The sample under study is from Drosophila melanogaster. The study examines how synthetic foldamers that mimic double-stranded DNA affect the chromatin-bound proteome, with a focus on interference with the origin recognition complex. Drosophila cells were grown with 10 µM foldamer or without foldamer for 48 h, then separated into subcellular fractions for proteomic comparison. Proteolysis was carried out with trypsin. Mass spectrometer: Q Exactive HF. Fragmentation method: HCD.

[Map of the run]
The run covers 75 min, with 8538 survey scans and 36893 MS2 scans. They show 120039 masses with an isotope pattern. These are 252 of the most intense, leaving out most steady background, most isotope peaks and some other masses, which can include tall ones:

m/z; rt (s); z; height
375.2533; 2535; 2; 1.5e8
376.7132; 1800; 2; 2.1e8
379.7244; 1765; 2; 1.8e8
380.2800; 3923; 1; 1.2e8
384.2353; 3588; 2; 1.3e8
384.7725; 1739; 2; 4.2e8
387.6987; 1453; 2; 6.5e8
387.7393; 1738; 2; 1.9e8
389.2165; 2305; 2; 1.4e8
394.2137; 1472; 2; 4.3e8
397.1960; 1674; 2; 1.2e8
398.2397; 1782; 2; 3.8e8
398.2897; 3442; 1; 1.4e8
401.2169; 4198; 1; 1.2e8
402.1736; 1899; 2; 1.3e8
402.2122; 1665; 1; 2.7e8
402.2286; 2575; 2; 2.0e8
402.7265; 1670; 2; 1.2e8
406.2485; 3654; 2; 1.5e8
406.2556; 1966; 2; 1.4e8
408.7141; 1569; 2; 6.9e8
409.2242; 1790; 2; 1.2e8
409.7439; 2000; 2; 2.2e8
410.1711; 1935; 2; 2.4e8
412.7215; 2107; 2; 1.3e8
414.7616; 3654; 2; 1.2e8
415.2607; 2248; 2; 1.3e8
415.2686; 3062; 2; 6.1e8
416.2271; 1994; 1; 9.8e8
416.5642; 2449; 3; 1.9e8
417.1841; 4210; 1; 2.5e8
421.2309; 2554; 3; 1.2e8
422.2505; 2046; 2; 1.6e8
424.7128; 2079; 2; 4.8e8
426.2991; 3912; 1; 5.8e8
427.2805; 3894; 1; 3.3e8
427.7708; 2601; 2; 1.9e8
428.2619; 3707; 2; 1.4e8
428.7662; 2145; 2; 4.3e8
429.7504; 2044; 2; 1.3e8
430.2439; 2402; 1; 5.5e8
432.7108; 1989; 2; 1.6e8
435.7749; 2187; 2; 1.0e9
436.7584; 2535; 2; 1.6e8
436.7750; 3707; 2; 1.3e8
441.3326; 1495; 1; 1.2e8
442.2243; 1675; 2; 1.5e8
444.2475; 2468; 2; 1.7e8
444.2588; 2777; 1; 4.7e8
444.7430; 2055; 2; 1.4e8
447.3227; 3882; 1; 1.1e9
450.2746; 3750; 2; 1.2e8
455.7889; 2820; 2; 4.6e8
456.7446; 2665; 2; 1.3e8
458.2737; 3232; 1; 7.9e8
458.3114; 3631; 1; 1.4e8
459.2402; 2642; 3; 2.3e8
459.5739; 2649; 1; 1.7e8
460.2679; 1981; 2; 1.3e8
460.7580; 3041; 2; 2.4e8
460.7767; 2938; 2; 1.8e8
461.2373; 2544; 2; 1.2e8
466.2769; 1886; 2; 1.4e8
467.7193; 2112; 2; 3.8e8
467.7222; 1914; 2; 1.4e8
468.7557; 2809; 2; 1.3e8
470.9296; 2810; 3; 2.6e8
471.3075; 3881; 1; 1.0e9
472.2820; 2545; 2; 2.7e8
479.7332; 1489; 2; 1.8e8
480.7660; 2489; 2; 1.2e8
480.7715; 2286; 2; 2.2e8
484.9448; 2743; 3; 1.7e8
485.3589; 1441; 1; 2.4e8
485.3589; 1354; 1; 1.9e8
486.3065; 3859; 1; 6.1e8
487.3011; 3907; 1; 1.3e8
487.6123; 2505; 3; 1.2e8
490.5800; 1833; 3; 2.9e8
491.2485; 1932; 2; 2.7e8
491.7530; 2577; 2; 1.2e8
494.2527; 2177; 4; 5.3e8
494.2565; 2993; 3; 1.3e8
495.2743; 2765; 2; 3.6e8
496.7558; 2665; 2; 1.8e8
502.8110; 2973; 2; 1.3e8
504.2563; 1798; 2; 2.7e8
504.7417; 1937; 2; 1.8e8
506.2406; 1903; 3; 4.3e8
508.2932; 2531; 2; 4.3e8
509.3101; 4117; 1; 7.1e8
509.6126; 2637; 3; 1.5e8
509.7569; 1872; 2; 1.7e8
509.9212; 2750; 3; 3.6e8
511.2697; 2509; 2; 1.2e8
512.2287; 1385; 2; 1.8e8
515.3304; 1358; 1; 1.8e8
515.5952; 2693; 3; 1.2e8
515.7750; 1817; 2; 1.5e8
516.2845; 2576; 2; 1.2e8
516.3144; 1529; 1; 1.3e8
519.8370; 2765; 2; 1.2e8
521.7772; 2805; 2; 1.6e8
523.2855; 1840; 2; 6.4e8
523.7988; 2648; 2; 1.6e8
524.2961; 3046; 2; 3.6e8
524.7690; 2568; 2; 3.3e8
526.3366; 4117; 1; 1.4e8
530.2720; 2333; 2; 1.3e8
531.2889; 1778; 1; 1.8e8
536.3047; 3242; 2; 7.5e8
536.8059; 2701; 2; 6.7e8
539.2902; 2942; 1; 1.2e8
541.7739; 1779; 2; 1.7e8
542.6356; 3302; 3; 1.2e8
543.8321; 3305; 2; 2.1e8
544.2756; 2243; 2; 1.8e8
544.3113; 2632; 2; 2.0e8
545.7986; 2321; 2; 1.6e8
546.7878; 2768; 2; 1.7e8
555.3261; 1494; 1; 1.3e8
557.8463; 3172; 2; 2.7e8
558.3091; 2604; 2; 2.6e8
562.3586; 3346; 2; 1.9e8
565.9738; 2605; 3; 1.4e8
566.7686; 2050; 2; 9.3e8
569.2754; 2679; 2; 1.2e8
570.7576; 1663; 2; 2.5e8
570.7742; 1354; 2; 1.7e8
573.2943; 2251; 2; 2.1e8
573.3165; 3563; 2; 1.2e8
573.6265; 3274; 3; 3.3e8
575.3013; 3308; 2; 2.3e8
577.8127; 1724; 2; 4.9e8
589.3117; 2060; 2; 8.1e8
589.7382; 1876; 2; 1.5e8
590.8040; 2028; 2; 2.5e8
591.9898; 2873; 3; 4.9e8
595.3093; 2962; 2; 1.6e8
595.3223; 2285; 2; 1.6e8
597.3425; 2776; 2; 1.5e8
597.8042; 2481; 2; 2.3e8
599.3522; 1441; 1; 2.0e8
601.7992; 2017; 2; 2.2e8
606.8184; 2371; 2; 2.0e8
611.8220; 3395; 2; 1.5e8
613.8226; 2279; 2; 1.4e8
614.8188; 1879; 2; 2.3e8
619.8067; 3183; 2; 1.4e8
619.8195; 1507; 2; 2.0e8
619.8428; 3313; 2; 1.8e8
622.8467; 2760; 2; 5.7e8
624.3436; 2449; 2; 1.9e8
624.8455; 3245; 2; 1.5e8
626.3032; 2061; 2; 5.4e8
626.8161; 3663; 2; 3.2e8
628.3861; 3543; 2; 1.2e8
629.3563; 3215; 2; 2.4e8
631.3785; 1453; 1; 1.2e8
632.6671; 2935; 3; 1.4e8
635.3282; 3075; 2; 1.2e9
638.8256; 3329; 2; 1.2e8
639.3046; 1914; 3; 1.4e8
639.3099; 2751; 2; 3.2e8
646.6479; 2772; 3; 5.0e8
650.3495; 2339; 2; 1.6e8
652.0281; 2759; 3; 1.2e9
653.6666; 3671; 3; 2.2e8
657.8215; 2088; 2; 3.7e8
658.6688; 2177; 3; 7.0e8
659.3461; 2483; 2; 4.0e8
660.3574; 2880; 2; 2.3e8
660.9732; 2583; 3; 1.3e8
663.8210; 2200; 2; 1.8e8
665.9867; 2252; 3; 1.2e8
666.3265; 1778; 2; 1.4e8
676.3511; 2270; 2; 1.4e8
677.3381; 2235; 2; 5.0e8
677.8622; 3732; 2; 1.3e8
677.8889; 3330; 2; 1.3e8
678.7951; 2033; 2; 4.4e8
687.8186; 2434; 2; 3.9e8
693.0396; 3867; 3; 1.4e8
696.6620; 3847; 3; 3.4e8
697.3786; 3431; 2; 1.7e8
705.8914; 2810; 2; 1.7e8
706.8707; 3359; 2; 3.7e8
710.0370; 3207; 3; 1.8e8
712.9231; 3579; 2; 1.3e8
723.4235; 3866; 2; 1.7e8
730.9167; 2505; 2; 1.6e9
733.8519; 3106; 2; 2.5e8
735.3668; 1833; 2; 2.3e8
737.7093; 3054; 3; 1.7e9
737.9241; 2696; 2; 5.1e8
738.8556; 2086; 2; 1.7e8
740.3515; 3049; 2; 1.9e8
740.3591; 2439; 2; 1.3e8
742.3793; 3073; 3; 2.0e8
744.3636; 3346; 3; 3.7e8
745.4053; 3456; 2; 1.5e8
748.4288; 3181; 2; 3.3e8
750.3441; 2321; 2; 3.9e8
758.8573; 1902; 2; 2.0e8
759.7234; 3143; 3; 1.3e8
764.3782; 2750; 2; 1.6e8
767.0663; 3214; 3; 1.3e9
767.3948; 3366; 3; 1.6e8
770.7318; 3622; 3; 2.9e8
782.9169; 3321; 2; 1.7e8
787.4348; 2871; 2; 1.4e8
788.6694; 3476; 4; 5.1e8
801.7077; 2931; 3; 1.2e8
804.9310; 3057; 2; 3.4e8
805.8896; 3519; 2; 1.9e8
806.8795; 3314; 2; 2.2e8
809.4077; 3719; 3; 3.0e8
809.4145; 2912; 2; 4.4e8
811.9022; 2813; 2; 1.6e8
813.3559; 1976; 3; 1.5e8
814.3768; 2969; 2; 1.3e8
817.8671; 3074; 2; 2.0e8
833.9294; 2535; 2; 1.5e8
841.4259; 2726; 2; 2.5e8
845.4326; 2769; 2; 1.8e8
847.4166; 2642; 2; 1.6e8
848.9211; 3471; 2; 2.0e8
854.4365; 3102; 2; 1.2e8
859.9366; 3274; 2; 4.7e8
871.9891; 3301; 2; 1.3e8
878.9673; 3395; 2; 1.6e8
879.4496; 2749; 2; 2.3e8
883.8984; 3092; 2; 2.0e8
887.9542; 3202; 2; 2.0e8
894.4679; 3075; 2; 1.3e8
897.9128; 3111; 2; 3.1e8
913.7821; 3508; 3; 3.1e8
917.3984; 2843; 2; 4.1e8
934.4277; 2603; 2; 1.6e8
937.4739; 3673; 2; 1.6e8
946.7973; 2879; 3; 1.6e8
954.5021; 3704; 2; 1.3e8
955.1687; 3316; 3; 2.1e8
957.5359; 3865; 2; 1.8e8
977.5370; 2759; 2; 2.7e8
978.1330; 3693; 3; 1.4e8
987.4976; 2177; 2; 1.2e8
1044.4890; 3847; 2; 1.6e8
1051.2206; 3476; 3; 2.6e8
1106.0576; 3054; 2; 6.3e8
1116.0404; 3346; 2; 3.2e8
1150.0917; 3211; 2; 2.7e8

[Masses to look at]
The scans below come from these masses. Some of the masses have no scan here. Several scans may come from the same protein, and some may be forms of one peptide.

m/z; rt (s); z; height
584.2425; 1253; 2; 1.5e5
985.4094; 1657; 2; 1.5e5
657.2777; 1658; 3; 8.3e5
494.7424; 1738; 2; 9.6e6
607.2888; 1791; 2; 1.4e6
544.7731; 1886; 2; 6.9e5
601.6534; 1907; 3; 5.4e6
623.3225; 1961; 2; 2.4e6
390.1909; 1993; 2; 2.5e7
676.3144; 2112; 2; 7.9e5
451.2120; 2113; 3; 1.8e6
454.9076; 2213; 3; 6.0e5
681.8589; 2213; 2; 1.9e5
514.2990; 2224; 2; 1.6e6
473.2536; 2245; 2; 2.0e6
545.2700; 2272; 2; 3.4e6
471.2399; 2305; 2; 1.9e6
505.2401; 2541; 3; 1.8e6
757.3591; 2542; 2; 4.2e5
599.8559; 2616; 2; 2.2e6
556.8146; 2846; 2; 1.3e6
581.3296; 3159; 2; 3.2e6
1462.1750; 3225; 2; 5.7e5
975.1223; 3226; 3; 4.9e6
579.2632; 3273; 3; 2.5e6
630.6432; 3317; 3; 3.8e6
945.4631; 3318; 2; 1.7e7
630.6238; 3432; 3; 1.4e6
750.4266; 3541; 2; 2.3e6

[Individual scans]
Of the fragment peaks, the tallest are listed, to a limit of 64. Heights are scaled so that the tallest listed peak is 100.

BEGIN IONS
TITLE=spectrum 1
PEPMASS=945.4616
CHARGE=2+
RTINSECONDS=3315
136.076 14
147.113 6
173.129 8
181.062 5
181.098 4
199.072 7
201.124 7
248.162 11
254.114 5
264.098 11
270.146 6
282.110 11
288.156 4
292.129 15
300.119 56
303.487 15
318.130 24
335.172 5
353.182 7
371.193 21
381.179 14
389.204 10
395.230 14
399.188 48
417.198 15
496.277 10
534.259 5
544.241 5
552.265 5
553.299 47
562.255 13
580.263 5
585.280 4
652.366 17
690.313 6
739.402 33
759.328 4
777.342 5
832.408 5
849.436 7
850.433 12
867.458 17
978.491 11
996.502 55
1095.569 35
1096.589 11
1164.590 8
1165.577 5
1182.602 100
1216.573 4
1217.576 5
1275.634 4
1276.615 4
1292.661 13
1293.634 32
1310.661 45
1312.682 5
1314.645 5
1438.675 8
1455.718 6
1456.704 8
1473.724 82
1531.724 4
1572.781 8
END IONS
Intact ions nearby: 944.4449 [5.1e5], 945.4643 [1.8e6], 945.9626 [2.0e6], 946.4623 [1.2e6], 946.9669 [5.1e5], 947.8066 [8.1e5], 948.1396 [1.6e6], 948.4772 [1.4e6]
Marked peaks: 147.11 = y1; 248.16 = y2; 395.23 = y3; 496.28 = y4; 553.30 = y5; 652.37 = y6; 739.40 = y7; 867.46 = y8; 996.50 = y9; 1095.57 = y10; 1182.60 = y11; 1310.66 = y12; 1473.72 = y13; 1572.78 = y14; 318.13 = b3; 417.20 = b4; 580.26 = b5; 850.43 = y8-NH3; 978.49 = y9-H2O; 1164.59 = y11-H2O; 1165.58 = y11-NH3; 1292.66 = y12-H2O; 1293.63 = y12-NH3; 1455.72 = y13-H2O; 1456.70 = y13-NH3; 199.07 = b2-H2O; 300.12 = b3-H2O; 399.19 = b4-H2O; 562.26 = b5-H2O; 690.31 = b6-H2O; 777.34 = b7-H2O; 389.20 = a4; 552.27 = a5; 173.13 = TV-CO internal; 201.12 = TV internal; 270.15 = STV-H2O internal; 288.16 = STV internal; 292.13 = YQ internal; 136.08 = immonium Y
Assignment: ESTVYQSVEQSVGTFTK
Assignment confidence: 99%

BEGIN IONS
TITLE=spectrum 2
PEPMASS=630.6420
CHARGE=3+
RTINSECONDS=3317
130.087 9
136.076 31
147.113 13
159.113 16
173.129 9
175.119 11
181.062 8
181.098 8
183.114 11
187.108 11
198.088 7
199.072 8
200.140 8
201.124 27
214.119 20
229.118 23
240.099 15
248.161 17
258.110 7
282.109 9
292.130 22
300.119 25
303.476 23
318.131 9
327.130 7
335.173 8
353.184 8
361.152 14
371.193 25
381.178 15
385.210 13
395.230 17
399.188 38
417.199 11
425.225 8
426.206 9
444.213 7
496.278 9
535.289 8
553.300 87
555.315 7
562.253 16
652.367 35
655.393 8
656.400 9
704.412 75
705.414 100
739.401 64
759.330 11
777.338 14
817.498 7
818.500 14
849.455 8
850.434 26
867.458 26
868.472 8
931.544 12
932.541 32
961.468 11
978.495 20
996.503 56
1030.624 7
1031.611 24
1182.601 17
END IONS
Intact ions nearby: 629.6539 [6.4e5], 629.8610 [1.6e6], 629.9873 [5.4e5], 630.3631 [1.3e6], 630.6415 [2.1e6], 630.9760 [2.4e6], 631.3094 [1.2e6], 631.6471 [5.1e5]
The same neutral mass as scan 1, in a different charge state and at about the same time. The peaks in common include that scan's y3, y4, y5, y6, y7, y8, y9 and y11.
Marked peaks: 147.11 = y1; 248.16 = y2; 395.23 = y3; 496.28 = y4; 553.30 = y5; 652.37 = y6; 739.40 = y7; 867.46 = y8; 996.50 = y9; 1182.60 = y11; 318.13 = b3; 417.20 = b4; 130.09 = y1-NH3; 535.29 = y5-H2O; 849.46 = y8-H2O; 850.43 = y8-NH3; 425.23 = y8-H2O²⁺; 978.50 = y9-H2O; 199.07 = b2-H2O; 300.12 = b3-H2O; 399.19 = b4-H2O; 562.25 = b5-H2O; 777.34 = b7-H2O; 159.11 = SV-CO internal; 173.13 = TV-CO internal; 183.11 = TV-H2O internal; 187.11 = SV internal; 201.12 = TV internal; 229.12 = VE internal; 240.10 = EQ-H2O internal; 258.11 = EQ internal; 292.13 = YQ internal; 444.21 = QSVE internal; 136.08 = immonium Y
Assignment: ESTVYQSVEQSVGTFTK
Assignment confidence: 99%

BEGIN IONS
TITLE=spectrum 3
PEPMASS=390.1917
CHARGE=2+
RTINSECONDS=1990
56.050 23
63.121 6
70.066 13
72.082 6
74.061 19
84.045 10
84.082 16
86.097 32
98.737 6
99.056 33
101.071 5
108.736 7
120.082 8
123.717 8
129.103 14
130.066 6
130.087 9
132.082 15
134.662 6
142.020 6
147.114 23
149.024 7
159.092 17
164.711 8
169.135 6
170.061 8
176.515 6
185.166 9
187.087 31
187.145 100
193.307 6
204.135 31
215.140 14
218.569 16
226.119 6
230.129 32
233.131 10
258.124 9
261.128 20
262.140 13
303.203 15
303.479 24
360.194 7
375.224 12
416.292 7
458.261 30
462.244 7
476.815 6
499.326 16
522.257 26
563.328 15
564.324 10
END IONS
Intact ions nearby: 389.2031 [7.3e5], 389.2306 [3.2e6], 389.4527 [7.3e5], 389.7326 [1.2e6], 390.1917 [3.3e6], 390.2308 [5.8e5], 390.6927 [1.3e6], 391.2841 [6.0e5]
Marked peaks: none
Assignment: none found

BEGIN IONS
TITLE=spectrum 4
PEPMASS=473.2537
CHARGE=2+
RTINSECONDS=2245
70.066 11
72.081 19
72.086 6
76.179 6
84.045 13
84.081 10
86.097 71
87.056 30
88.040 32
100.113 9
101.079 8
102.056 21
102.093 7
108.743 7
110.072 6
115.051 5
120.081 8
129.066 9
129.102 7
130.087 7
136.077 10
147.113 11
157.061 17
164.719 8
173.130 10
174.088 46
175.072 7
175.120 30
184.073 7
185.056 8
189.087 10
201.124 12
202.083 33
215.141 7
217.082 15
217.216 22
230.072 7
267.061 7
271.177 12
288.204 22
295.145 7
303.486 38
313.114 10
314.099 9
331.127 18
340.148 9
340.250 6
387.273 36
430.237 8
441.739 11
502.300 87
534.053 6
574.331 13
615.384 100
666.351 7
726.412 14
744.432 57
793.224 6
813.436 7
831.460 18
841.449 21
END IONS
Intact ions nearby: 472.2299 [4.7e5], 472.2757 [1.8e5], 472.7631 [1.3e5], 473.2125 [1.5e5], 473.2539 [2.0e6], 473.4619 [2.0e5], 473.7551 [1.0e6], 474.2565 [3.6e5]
Marked peaks: 175.12 = y1; 288.20 = y2; 387.27 = y3; 502.30 = y4; 615.38 = y5; 744.43 = y6; 831.46 = y7; 202.08 = b2; 331.13 = b3; 271.18 = y2-NH3; 726.41 = y6-H2O; 184.07 = b2-H2O; 185.06 = b2-NH3; 313.11 = b3-H2O; 314.10 = b3-NH3; 87.06 = a1; 174.09 = a2; 189.09 = SE-CO internal; 217.08 = SE internal; 72.08 = immonium V; 84.05 = immonium E-H2O; 86.10 = immonium L/I; 88.04 = immonium D; 102.06 = immonium E
Assignment: NSELDVIR
Assignment confidence: 99%

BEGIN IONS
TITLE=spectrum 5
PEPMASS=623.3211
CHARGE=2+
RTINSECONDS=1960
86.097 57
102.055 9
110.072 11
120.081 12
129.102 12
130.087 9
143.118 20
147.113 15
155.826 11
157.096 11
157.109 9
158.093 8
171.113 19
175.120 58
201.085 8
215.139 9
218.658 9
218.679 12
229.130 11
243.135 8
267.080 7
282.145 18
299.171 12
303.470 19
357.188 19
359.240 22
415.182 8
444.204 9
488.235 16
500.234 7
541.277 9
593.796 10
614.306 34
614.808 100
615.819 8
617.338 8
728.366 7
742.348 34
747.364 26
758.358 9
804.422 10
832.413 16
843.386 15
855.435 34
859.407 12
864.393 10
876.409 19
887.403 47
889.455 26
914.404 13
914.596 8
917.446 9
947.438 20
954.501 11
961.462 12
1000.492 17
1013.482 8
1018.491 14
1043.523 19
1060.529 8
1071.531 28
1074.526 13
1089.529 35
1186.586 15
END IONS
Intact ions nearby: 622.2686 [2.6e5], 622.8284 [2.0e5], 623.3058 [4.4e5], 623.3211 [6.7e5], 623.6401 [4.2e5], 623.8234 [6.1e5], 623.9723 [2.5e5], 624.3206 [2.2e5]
Marked peaks: 175.12 = y1; 359.24 = y3; 889.46 = y7; 1018.49 = y8; 1089.53 = y9; 357.19 = b3; 758.36 = b6; 887.40 = b7; 444.20 = b7²⁺; 1000.49 = b8; 1071.53 = b9; 157.11 = y1-H2O; 158.09 = y1-NH3; 229.13 = y2-NH3; 859.41 = a7; 1043.52 = a9; 614.31 = precursor-H2O²⁺; 614.81 = precursor-NH3²⁺; 201.09 = AE internal; 215.14 = EL-CO internal; 243.14 = EL internal; 86.10 = immonium L/I; 102.06 = immonium E
Assignment: RAEWSQELAR
Assignment confidence: 99%

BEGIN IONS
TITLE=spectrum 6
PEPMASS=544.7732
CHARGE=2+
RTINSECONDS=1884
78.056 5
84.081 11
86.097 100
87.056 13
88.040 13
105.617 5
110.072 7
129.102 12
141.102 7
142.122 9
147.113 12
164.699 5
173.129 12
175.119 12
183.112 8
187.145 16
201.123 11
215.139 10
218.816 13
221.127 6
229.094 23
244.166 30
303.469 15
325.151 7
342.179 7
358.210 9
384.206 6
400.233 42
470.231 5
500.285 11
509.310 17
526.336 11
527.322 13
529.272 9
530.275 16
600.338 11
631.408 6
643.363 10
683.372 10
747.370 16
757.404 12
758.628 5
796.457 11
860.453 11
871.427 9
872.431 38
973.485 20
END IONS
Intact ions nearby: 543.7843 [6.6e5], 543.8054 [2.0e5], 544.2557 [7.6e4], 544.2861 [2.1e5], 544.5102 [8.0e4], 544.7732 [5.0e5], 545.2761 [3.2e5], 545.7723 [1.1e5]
Marked peaks: 147.11 = y1; 244.17 = y2; 358.21 = y3; 600.34 = y5; 747.37 = y6; 860.45 = y7; 229.09 = b2; 342.18 = b3; 129.10 = y1-H2O; 683.37 = y6-CH4SO; 796.46 = y7-CH4SO; 325.15 = b3-NH3; 87.06 = a1; 84.08 = immonium K-NH3; 86.10 = immonium L/I
Assignment: NNLM(ox)ELNPK
Assignment confidence: 99%

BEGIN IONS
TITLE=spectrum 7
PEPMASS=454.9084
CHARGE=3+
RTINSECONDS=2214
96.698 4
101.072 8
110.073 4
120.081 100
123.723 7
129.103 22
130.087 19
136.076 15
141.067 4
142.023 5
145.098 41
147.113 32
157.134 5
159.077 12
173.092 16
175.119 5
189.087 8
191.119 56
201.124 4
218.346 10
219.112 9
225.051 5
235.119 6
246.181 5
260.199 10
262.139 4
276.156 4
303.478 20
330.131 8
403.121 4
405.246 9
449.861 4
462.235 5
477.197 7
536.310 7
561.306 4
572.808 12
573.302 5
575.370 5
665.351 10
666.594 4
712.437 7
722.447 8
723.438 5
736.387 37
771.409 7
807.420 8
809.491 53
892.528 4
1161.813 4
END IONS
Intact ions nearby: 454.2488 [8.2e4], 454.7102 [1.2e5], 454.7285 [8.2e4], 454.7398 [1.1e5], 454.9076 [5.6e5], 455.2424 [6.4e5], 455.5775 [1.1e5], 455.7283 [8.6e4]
Marked peaks: 147.11 = y1; 260.20 = y2; 575.37 = y5; 712.44 = y6; 809.49 = y7; 405.25 = y7²⁺; 572.81 = y10²⁺; 219.11 = b2; 129.10 = y1-H2O; 130.09 = y1-NH3; 892.53 = y8-CH4SO; 191.12 = a2; 189.09 = ST internal; 235.12 = PH internal; 110.07 = immonium H; 120.08 = immonium F
Assignment: AFSTM(ox)PHLTTLK
Assignment confidence: 99%

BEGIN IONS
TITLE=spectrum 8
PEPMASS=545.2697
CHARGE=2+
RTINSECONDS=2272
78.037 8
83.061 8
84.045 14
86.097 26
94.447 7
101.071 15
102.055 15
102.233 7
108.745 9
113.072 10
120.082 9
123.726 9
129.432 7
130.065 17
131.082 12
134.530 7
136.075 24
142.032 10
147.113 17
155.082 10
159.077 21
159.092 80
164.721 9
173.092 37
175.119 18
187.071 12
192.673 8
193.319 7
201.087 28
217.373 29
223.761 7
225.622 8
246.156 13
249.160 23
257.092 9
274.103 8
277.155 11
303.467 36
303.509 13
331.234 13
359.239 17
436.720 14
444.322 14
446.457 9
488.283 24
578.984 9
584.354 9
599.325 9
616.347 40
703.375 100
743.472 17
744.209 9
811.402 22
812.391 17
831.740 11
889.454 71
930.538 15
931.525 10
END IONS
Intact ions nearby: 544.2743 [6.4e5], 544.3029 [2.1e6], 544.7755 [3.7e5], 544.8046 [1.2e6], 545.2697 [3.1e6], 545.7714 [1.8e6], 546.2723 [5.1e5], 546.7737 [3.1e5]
Relative to scan 5, the neutral mass is about 156.10 Da lighter. Recurring here: scan 5's y1, y3 and y7. Shifted by that mass: that scan's b3 to 201.09 (b2 here).
Marked peaks: 175.12 = y1; 246.16 = y2; 359.24 = y3; 488.28 = y4; 616.35 = y5; 703.38 = y6; 889.45 = y7; 201.09 = b2; 436.72 = y7-NH3²⁺; 173.09 = a2; 84.05 = immonium E-H2O; 86.10 = immonium L/I; 101.07 = immonium Q; 102.06 = immonium E; 159.09 = immonium W
Assignment: AEWSQELAR
Assignment confidence: 99%

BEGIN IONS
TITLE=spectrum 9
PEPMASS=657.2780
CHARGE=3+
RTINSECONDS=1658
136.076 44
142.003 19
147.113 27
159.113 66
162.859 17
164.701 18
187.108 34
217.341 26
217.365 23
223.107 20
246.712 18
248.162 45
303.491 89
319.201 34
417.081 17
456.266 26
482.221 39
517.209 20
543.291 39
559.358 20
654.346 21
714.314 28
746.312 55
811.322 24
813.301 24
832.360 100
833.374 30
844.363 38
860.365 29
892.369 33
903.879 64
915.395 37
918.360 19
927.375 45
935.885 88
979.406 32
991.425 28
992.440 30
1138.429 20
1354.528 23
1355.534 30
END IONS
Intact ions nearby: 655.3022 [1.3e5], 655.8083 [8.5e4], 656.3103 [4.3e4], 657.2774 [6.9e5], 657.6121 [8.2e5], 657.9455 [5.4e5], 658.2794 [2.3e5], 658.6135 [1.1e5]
Marked peaks: 147.11 = y1; 248.16 = y2; 319.20 = y3; 456.27 = y4; 543.29 = y5; 832.36 = y7; 979.41 = y8; 746.31 = y12²⁺; 892.37 = y14²⁺; 935.89 = y15²⁺; 187.11 = b2; 844.36 = b7; 991.43 = b8; 714.31 = y12-CH4SO²⁺; 860.37 = y14-CH4SO²⁺; 903.88 = y15-CH4SO²⁺; 927.38 = y15-NH3²⁺; 159.11 = a2; 517.21 = SYEH internal; 136.08 = immonium Y
Assignment: VSYEHNNFM[+15.9949]C[+58.0055]QSHATK
Assignment confidence: 90%

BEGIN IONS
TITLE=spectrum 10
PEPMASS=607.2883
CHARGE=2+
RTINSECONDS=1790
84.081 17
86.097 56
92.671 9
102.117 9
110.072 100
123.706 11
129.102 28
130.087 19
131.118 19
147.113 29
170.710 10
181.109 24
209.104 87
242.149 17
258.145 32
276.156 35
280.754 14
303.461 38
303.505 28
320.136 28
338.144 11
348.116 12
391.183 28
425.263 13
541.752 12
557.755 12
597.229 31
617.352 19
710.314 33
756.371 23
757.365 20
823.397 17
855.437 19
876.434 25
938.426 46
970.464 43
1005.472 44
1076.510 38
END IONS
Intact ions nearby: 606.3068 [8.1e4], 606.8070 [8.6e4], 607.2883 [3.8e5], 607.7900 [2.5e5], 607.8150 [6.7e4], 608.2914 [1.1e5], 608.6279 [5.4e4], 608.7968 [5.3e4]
Marked peaks: 147.11 = y1; 276.16 = y2; 391.18 = y3; 617.35 = y5; 876.43 = y8; 1005.47 = y9; 1076.51 = y10; 209.10 = b2; 338.14 = b3; 597.23 = b6; 710.31 = b7; 823.40 = b8; 938.43 = b9; 129.10 = y1-H2O; 130.09 = y1-NH3; 258.15 = y2-H2O; 320.14 = b3-H2O; 181.11 = a2; 84.08 = immonium K-NH3; 86.10 = immonium L/I; 110.07 = immonium H
Assignment: HAEGSDLLDEK
Assignment confidence: 99%

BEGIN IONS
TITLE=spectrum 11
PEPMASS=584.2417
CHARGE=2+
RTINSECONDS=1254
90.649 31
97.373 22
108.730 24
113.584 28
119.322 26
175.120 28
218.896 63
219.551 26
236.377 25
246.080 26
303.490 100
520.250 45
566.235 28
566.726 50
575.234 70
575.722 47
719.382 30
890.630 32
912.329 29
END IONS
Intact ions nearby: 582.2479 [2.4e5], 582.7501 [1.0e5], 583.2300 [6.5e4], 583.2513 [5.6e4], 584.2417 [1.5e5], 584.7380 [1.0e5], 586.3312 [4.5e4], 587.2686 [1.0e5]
Marked peaks: none
Assignment: unknown

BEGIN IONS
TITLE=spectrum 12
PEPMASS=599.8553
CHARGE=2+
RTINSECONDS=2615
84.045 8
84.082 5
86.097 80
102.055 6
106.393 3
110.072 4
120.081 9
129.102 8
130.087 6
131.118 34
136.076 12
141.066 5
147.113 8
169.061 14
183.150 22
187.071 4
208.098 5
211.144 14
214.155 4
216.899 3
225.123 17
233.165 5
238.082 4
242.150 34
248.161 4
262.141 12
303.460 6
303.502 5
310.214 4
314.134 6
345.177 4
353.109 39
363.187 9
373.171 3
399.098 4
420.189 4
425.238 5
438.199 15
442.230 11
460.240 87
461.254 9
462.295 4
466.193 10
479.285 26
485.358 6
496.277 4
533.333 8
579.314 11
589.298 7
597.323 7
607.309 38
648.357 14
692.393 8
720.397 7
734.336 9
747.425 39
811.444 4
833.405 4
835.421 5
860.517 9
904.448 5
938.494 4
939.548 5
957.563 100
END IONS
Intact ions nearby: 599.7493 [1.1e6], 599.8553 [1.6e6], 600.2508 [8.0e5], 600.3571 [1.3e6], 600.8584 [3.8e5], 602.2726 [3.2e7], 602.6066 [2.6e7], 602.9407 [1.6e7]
Marked peaks: 147.11 = y1; 248.16 = y2; 462.30 = y4; 533.33 = y5; 648.36 = y6; 747.43 = y7; 860.52 = y8; 957.56 = y9; 479.29 = y9²⁺; 242.15 = b2; 129.10 = y1-H2O; 130.09 = y1-NH3; 939.55 = y9-H2O; 225.12 = b2-NH3; 720.40 = b7-NH3; 214.16 = a2; 183.15 = PI-CO internal; 187.07 = DA internal; 211.14 = PI internal; 310.21 = PIV internal; 425.24 = PIVD internal; 496.28 = PIVDA internal; 597.32 = PIVDAT internal; 84.05 = immonium Q-NH3; 84.08 = immonium K-NH3; 86.10 = immonium L/I
Assignment: LQPIVDATITK
Assignment confidence: 99%

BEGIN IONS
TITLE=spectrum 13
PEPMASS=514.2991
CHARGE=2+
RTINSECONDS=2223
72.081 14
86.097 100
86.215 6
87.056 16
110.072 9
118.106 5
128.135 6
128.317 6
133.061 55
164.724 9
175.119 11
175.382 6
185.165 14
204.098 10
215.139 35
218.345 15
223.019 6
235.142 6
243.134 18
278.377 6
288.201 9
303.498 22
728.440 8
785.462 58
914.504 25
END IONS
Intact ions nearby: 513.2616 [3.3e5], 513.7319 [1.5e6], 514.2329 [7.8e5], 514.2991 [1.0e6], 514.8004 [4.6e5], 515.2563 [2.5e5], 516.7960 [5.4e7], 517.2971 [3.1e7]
Marked peaks: 175.12 = y1; 288.20 = y2; 728.44 = y6; 785.46 = y7; 914.50 = y8; 243.13 = b2; 215.14 = a2; 72.08 = immonium V; 86.10 = immonium L/I; 87.06 = immonium N
Assignment: IEGNVNLIR
Assignment confidence: 99%

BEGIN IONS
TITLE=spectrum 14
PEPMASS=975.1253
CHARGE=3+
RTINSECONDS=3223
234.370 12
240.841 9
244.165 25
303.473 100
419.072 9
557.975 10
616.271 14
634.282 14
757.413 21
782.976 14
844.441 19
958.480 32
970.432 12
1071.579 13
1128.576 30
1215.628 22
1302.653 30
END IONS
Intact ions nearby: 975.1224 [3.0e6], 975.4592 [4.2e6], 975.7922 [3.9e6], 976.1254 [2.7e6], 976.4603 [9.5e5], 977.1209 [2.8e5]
Marked peaks: 244.17 = y2; 757.41 = y7; 844.44 = y8; 958.48 = y9; 1071.58 = y10; 1128.58 = y11; 1215.63 = y12; 1302.65 = y13; 634.28 = b7-H2O
Assignment: SGSVSSFPDALDENNTSSGLNSPTDSLPK
Assignment confidence: 90%

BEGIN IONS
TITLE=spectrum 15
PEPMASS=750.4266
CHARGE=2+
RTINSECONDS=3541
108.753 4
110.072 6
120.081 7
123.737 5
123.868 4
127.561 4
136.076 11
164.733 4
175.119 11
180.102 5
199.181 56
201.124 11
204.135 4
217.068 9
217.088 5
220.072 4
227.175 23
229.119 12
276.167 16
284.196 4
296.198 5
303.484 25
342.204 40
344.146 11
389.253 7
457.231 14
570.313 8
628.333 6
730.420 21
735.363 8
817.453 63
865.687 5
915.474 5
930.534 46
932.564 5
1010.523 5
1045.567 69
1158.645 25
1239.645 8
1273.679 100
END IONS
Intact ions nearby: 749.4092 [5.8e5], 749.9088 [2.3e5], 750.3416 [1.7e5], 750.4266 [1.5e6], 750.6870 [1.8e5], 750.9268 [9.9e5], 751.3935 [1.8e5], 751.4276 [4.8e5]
Marked peaks: 175.12 = y1; 276.17 = y2; 389.25 = y3; 730.42 = y6; 817.45 = y7; 930.53 = y8; 1045.57 = y9; 1158.65 = y10; 1273.68 = y11; 227.18 = b2; 342.20 = b3; 570.31 = b5; 628.33 = y11-H2O²⁺; 199.18 = a2; 201.12 = LS internal; 229.12 = ID internal; 344.15 = DLD internal; 457.23 = IDLD internal
Assignment: LIDLDLSNNLITR
Assignment confidence: 99%

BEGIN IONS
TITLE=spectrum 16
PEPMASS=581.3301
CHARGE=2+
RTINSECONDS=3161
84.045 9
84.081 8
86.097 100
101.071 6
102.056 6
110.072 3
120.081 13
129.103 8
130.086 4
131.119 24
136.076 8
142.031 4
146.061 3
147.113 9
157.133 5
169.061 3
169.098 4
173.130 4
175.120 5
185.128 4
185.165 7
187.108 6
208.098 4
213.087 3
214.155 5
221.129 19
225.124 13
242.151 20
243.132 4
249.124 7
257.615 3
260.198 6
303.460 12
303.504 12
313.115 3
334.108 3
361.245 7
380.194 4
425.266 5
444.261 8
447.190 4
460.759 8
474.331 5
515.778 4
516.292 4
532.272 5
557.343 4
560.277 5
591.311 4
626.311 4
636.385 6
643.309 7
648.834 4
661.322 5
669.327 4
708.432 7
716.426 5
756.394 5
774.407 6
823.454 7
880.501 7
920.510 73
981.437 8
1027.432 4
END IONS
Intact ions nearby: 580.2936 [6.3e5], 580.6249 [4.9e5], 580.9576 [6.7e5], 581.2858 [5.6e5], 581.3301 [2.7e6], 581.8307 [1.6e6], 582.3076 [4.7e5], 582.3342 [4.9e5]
Marked peaks: 147.11 = y1; 260.20 = y2; 361.25 = y3; 474.33 = y4; 708.43 = y6; 823.45 = y7; 920.51 = y8; 460.76 = y8²⁺; 242.15 = b2; 129.10 = y1-H2O; 130.09 = y1-NH3; 515.78 = y9-H2O²⁺; 225.12 = b2-NH3; 214.16 = a2; 213.09 = PD internal; 447.19 = PDSF internal; 560.28 = PDSFL internal; 661.32 = PDSFLT internal; 84.05 = immonium Q-NH3; 84.08 = immonium K-NH3; 86.10 = immonium L/I; 101.07 = immonium Q; 120.08 = immonium F
Assignment: IQPDSFLTLK
Assignment confidence: 99%

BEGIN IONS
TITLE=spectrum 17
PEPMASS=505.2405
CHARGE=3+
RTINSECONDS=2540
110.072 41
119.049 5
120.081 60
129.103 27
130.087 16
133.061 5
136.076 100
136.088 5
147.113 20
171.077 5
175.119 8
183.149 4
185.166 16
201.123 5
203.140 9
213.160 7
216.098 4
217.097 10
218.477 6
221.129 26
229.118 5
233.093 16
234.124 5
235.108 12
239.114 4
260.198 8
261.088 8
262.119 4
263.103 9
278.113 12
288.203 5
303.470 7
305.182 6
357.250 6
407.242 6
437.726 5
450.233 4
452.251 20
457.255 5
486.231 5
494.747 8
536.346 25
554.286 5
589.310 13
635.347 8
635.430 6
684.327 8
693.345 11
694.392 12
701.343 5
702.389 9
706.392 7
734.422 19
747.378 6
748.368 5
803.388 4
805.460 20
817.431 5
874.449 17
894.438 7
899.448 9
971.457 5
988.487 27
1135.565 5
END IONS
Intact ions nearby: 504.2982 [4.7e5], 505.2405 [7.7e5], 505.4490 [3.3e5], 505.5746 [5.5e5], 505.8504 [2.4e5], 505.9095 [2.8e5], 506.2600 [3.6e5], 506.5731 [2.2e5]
Marked peaks: 147.11 = y1; 305.18 = y3; 452.25 = y4; 589.31 = y5; 702.39 = y6; 817.43 = y7; 874.45 = y8; 437.73 = y8²⁺; 988.49 = y9; 494.75 = y9²⁺; 1135.57 = y10; 278.11 = b2; 129.10 = y1-H2O; 130.09 = y1-NH3; 971.46 = y9-NH3; 486.23 = y9-NH3²⁺; 261.09 = b2-NH3; 201.12 = DL-CO internal; 216.10 = NT internal; 229.12 = DL internal; 234.12 = FN-CO internal; 262.12 = FN internal; 110.07 = immonium H; 120.08 = immonium F; 136.08 = immonium Y
Assignment: YNTFNGDLHFGTK
Assignment confidence: 99%

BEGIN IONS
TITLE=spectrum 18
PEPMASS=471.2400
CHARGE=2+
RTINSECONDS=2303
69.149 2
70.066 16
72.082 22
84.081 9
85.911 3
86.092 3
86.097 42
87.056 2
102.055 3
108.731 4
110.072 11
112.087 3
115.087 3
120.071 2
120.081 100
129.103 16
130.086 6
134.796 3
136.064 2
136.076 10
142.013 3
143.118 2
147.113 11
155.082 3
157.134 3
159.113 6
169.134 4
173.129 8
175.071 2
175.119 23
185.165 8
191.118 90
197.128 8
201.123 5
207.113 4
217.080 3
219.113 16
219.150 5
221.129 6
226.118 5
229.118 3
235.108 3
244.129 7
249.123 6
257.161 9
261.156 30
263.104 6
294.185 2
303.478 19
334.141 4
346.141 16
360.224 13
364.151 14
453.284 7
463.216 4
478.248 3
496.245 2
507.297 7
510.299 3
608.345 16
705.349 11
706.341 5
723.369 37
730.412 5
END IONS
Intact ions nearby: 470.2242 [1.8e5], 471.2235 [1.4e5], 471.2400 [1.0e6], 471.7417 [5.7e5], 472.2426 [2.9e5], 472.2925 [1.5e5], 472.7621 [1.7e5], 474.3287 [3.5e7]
Marked peaks: 147.11 = y1; 261.16 = y2; 360.22 = y3; 507.30 = y4; 608.35 = y5; 723.37 = y6; 219.11 = b2; 334.14 = b3; 129.10 = y1-H2O; 130.09 = y1-NH3; 244.13 = y2-NH3; 706.34 = y6-NH3; 191.12 = a2; 217.08 = DT internal; 221.13 = TF-CO internal; 235.11 = FD-CO internal; 249.12 = TF internal; 263.10 = FD internal; 346.14 = FDT-H2O internal; 364.15 = FDT internal; 463.22 = DTFV internal; 72.08 = immonium V; 84.08 = immonium K-NH3; 87.06 = immonium N; 120.08 = immonium F
Assignment: AFDTFVNK
Assignment confidence: 99%

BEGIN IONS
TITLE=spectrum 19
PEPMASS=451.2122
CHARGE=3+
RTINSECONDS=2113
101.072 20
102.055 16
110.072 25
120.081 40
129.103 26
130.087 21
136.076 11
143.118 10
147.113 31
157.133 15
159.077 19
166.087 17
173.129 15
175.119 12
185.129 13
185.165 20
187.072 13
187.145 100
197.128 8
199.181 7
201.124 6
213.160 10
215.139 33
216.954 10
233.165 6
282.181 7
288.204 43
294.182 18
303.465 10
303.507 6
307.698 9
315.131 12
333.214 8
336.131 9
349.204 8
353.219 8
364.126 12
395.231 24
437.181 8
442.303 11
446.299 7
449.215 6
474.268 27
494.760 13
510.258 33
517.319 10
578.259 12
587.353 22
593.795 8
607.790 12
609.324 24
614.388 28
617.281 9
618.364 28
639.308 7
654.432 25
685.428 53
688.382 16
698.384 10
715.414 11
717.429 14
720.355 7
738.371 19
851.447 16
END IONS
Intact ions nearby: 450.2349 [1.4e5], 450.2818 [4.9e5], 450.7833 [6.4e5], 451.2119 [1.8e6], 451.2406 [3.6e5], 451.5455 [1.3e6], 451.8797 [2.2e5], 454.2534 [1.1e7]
Marked peaks: 147.11 = y1; 294.18 = y2; 395.23 = y3; 510.26 = y4; 609.32 = y5; 738.37 = y6; 851.45 = y7; 494.76 = y8²⁺; 129.10 = y1-H2O; 130.09 = y1-NH3; 720.36 = y6-H2O; 593.80 = y10-H2O²⁺; 437.18 = b4-CH4SO; 102.06 = immonium E; 110.07 = immonium H; 120.08 = immonium F
Assignment: M(ox)SEHLEVDTFK
Assignment confidence: 99%

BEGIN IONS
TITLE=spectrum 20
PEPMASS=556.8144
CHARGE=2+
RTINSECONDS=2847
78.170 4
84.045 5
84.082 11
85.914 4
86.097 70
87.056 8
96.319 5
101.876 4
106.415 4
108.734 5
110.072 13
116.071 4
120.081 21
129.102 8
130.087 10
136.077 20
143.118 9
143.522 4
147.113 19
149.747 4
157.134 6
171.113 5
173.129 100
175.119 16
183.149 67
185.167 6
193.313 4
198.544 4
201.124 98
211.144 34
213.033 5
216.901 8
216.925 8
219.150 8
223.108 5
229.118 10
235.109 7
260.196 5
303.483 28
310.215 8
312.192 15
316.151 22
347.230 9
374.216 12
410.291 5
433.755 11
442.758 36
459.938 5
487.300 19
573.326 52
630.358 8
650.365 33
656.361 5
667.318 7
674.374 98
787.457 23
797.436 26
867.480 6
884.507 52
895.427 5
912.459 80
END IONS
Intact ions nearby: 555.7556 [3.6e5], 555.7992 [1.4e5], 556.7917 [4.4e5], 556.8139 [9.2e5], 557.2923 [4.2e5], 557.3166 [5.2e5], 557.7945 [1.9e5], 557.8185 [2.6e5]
Marked peaks: 147.11 = y1; 260.20 = y2; 347.23 = y3; 573.33 = y5; 674.37 = y6; 787.46 = y7; 884.51 = y8; 442.76 = y8²⁺; 229.12 = b2; 129.10 = y1-H2O; 130.09 = y1-NH3; 656.36 = y6-H2O; 867.48 = y8-NH3; 433.76 = y8-H2O²⁺; 201.12 = a2; 183.15 = IP-CO internal; 211.14 = IP internal; 312.19 = PIT internal; 84.05 = immonium E-H2O; 84.08 = immonium K-NH3; 86.10 = immonium L/I
Assignment: DIPITPESLK
Assignment confidence: 99%

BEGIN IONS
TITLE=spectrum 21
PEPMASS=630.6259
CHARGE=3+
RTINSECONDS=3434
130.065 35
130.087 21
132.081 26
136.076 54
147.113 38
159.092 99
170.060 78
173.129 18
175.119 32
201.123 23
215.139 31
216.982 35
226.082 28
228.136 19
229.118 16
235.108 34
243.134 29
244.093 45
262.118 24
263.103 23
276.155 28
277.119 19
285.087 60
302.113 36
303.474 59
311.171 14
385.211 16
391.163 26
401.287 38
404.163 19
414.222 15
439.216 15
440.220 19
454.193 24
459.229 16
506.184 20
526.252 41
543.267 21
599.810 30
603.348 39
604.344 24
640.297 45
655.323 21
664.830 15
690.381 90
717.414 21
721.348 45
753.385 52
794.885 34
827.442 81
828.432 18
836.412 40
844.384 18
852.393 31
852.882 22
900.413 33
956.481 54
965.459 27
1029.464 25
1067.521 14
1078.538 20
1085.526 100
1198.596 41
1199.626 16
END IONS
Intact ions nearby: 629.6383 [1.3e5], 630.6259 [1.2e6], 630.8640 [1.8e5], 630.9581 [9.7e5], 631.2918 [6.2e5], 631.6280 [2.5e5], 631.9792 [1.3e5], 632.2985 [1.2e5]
Marked peaks: 175.12 = y1; 401.29 = y3; 603.35 = y5; 690.38 = y6; 827.44 = y7; 414.22 = y7²⁺; 956.48 = y8; 1085.53 = y9; 543.27 = y9²⁺; 1198.60 = y10; 599.81 = y10²⁺; 721.35 = y12²⁺; 794.89 = y13²⁺; 852.39 = y14²⁺; 302.11 = b2; 1067.52 = y9-H2O; 655.32 = y11-H2O²⁺; 391.16 = FNE internal; 159.09 = immonium W
Assignment: WDFNEIEEHSSDILR
Assignment confidence: 99%

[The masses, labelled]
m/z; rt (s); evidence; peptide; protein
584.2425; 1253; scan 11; not assigned; -
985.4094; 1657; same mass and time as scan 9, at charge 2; VSYEHNNFM[+15.9949]C[+58.0055]QSHATK; Uncharacterized protein, isoform O (A0A0B4K897)
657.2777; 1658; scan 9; VSYEHNNFM[+15.9949]C[+58.0055]QSHATK; Uncharacterized protein, isoform O (A0A0B4K897)
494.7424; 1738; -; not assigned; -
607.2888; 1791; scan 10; HAEGSDLLDEK; Gp150
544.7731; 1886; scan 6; NNLM(ox)ELNPK; Gp150
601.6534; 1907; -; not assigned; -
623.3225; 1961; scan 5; RAEWSQELAR; Uncharacterized protein, isoform O (A0A0B4K897)
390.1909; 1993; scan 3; not assigned; -
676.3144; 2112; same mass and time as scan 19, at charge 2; M(ox)SEHLEVDTFK; RE12890p (Q8MZ22)
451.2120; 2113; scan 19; M(ox)SEHLEVDTFK; RE12890p (Q8MZ22)
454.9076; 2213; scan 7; AFSTM(ox)PHLTTLK; Gp150
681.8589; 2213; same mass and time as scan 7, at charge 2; AFSTM(ox)PHLTTLK; Gp150
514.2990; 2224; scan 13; IEGNVNLIR; RE12890p (Q8MZ22)
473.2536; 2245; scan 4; NSELDVIR; Gp150
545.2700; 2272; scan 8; AEWSQELAR; Uncharacterized protein, isoform O (A0A0B4K897)
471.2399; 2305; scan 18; AFDTFVNK; Gp150
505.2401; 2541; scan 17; YNTFNGDLHFGTK; Gp150
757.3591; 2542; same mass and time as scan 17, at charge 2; YNTFNGDLHFGTK; Gp150
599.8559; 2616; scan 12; LQPIVDATITK; Gp150
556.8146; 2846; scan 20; DIPITPESLK; RE12890p (Q8MZ22)
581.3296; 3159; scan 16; IQPDSFLTLK; Gp150
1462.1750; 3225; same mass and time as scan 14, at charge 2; SGSVSSFPDALDENNTSSGLNSPTDSLPK; Uncharacterized protein, isoform O (A0A0B4K897)
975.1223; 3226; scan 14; SGSVSSFPDALDENNTSSGLNSPTDSLPK; Uncharacterized protein, isoform O (A0A0B4K897)
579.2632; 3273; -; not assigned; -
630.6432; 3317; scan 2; ESTVYQSVEQSVGTFTK; Uncharacterized protein, isoform O (A0A0B4K897)
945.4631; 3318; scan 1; ESTVYQSVEQSVGTFTK; Uncharacterized protein, isoform O (A0A0B4K897)
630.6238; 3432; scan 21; WDFNEIEEHSSDILR; RE12890p (Q8MZ22)
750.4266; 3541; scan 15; LIDLDLSNNLITR; Gp150

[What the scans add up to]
- Scans 1, 2, 5, 8, 9 and 14: 5 peptides of Uncharacterized protein, isoform O (BcDNA:RH27395, A0A0B4K897). These scans cover residues 187-196, 243-259, 321-336 and 341-369 of its 369 residues.
- Scans 4, 6, 7, 10, 12, 15, 16, 17 and 18: 9 peptides of Gp150, isoform D (Gp150, Q8MLT4). These scans cover residues 191-201, 400-408, 470-482, 521-530, 553-560, 601-612, 632-644, 800-810 and 931-938 of its 1076 residues.
- Scans 13, 19, 20 and 21: 4 peptides of RE12890p (BcDNA:RE12890, Q8MZ22). These scans cover residues 180-189, 291-299, 382-392 and 437-451 of its 485 residues.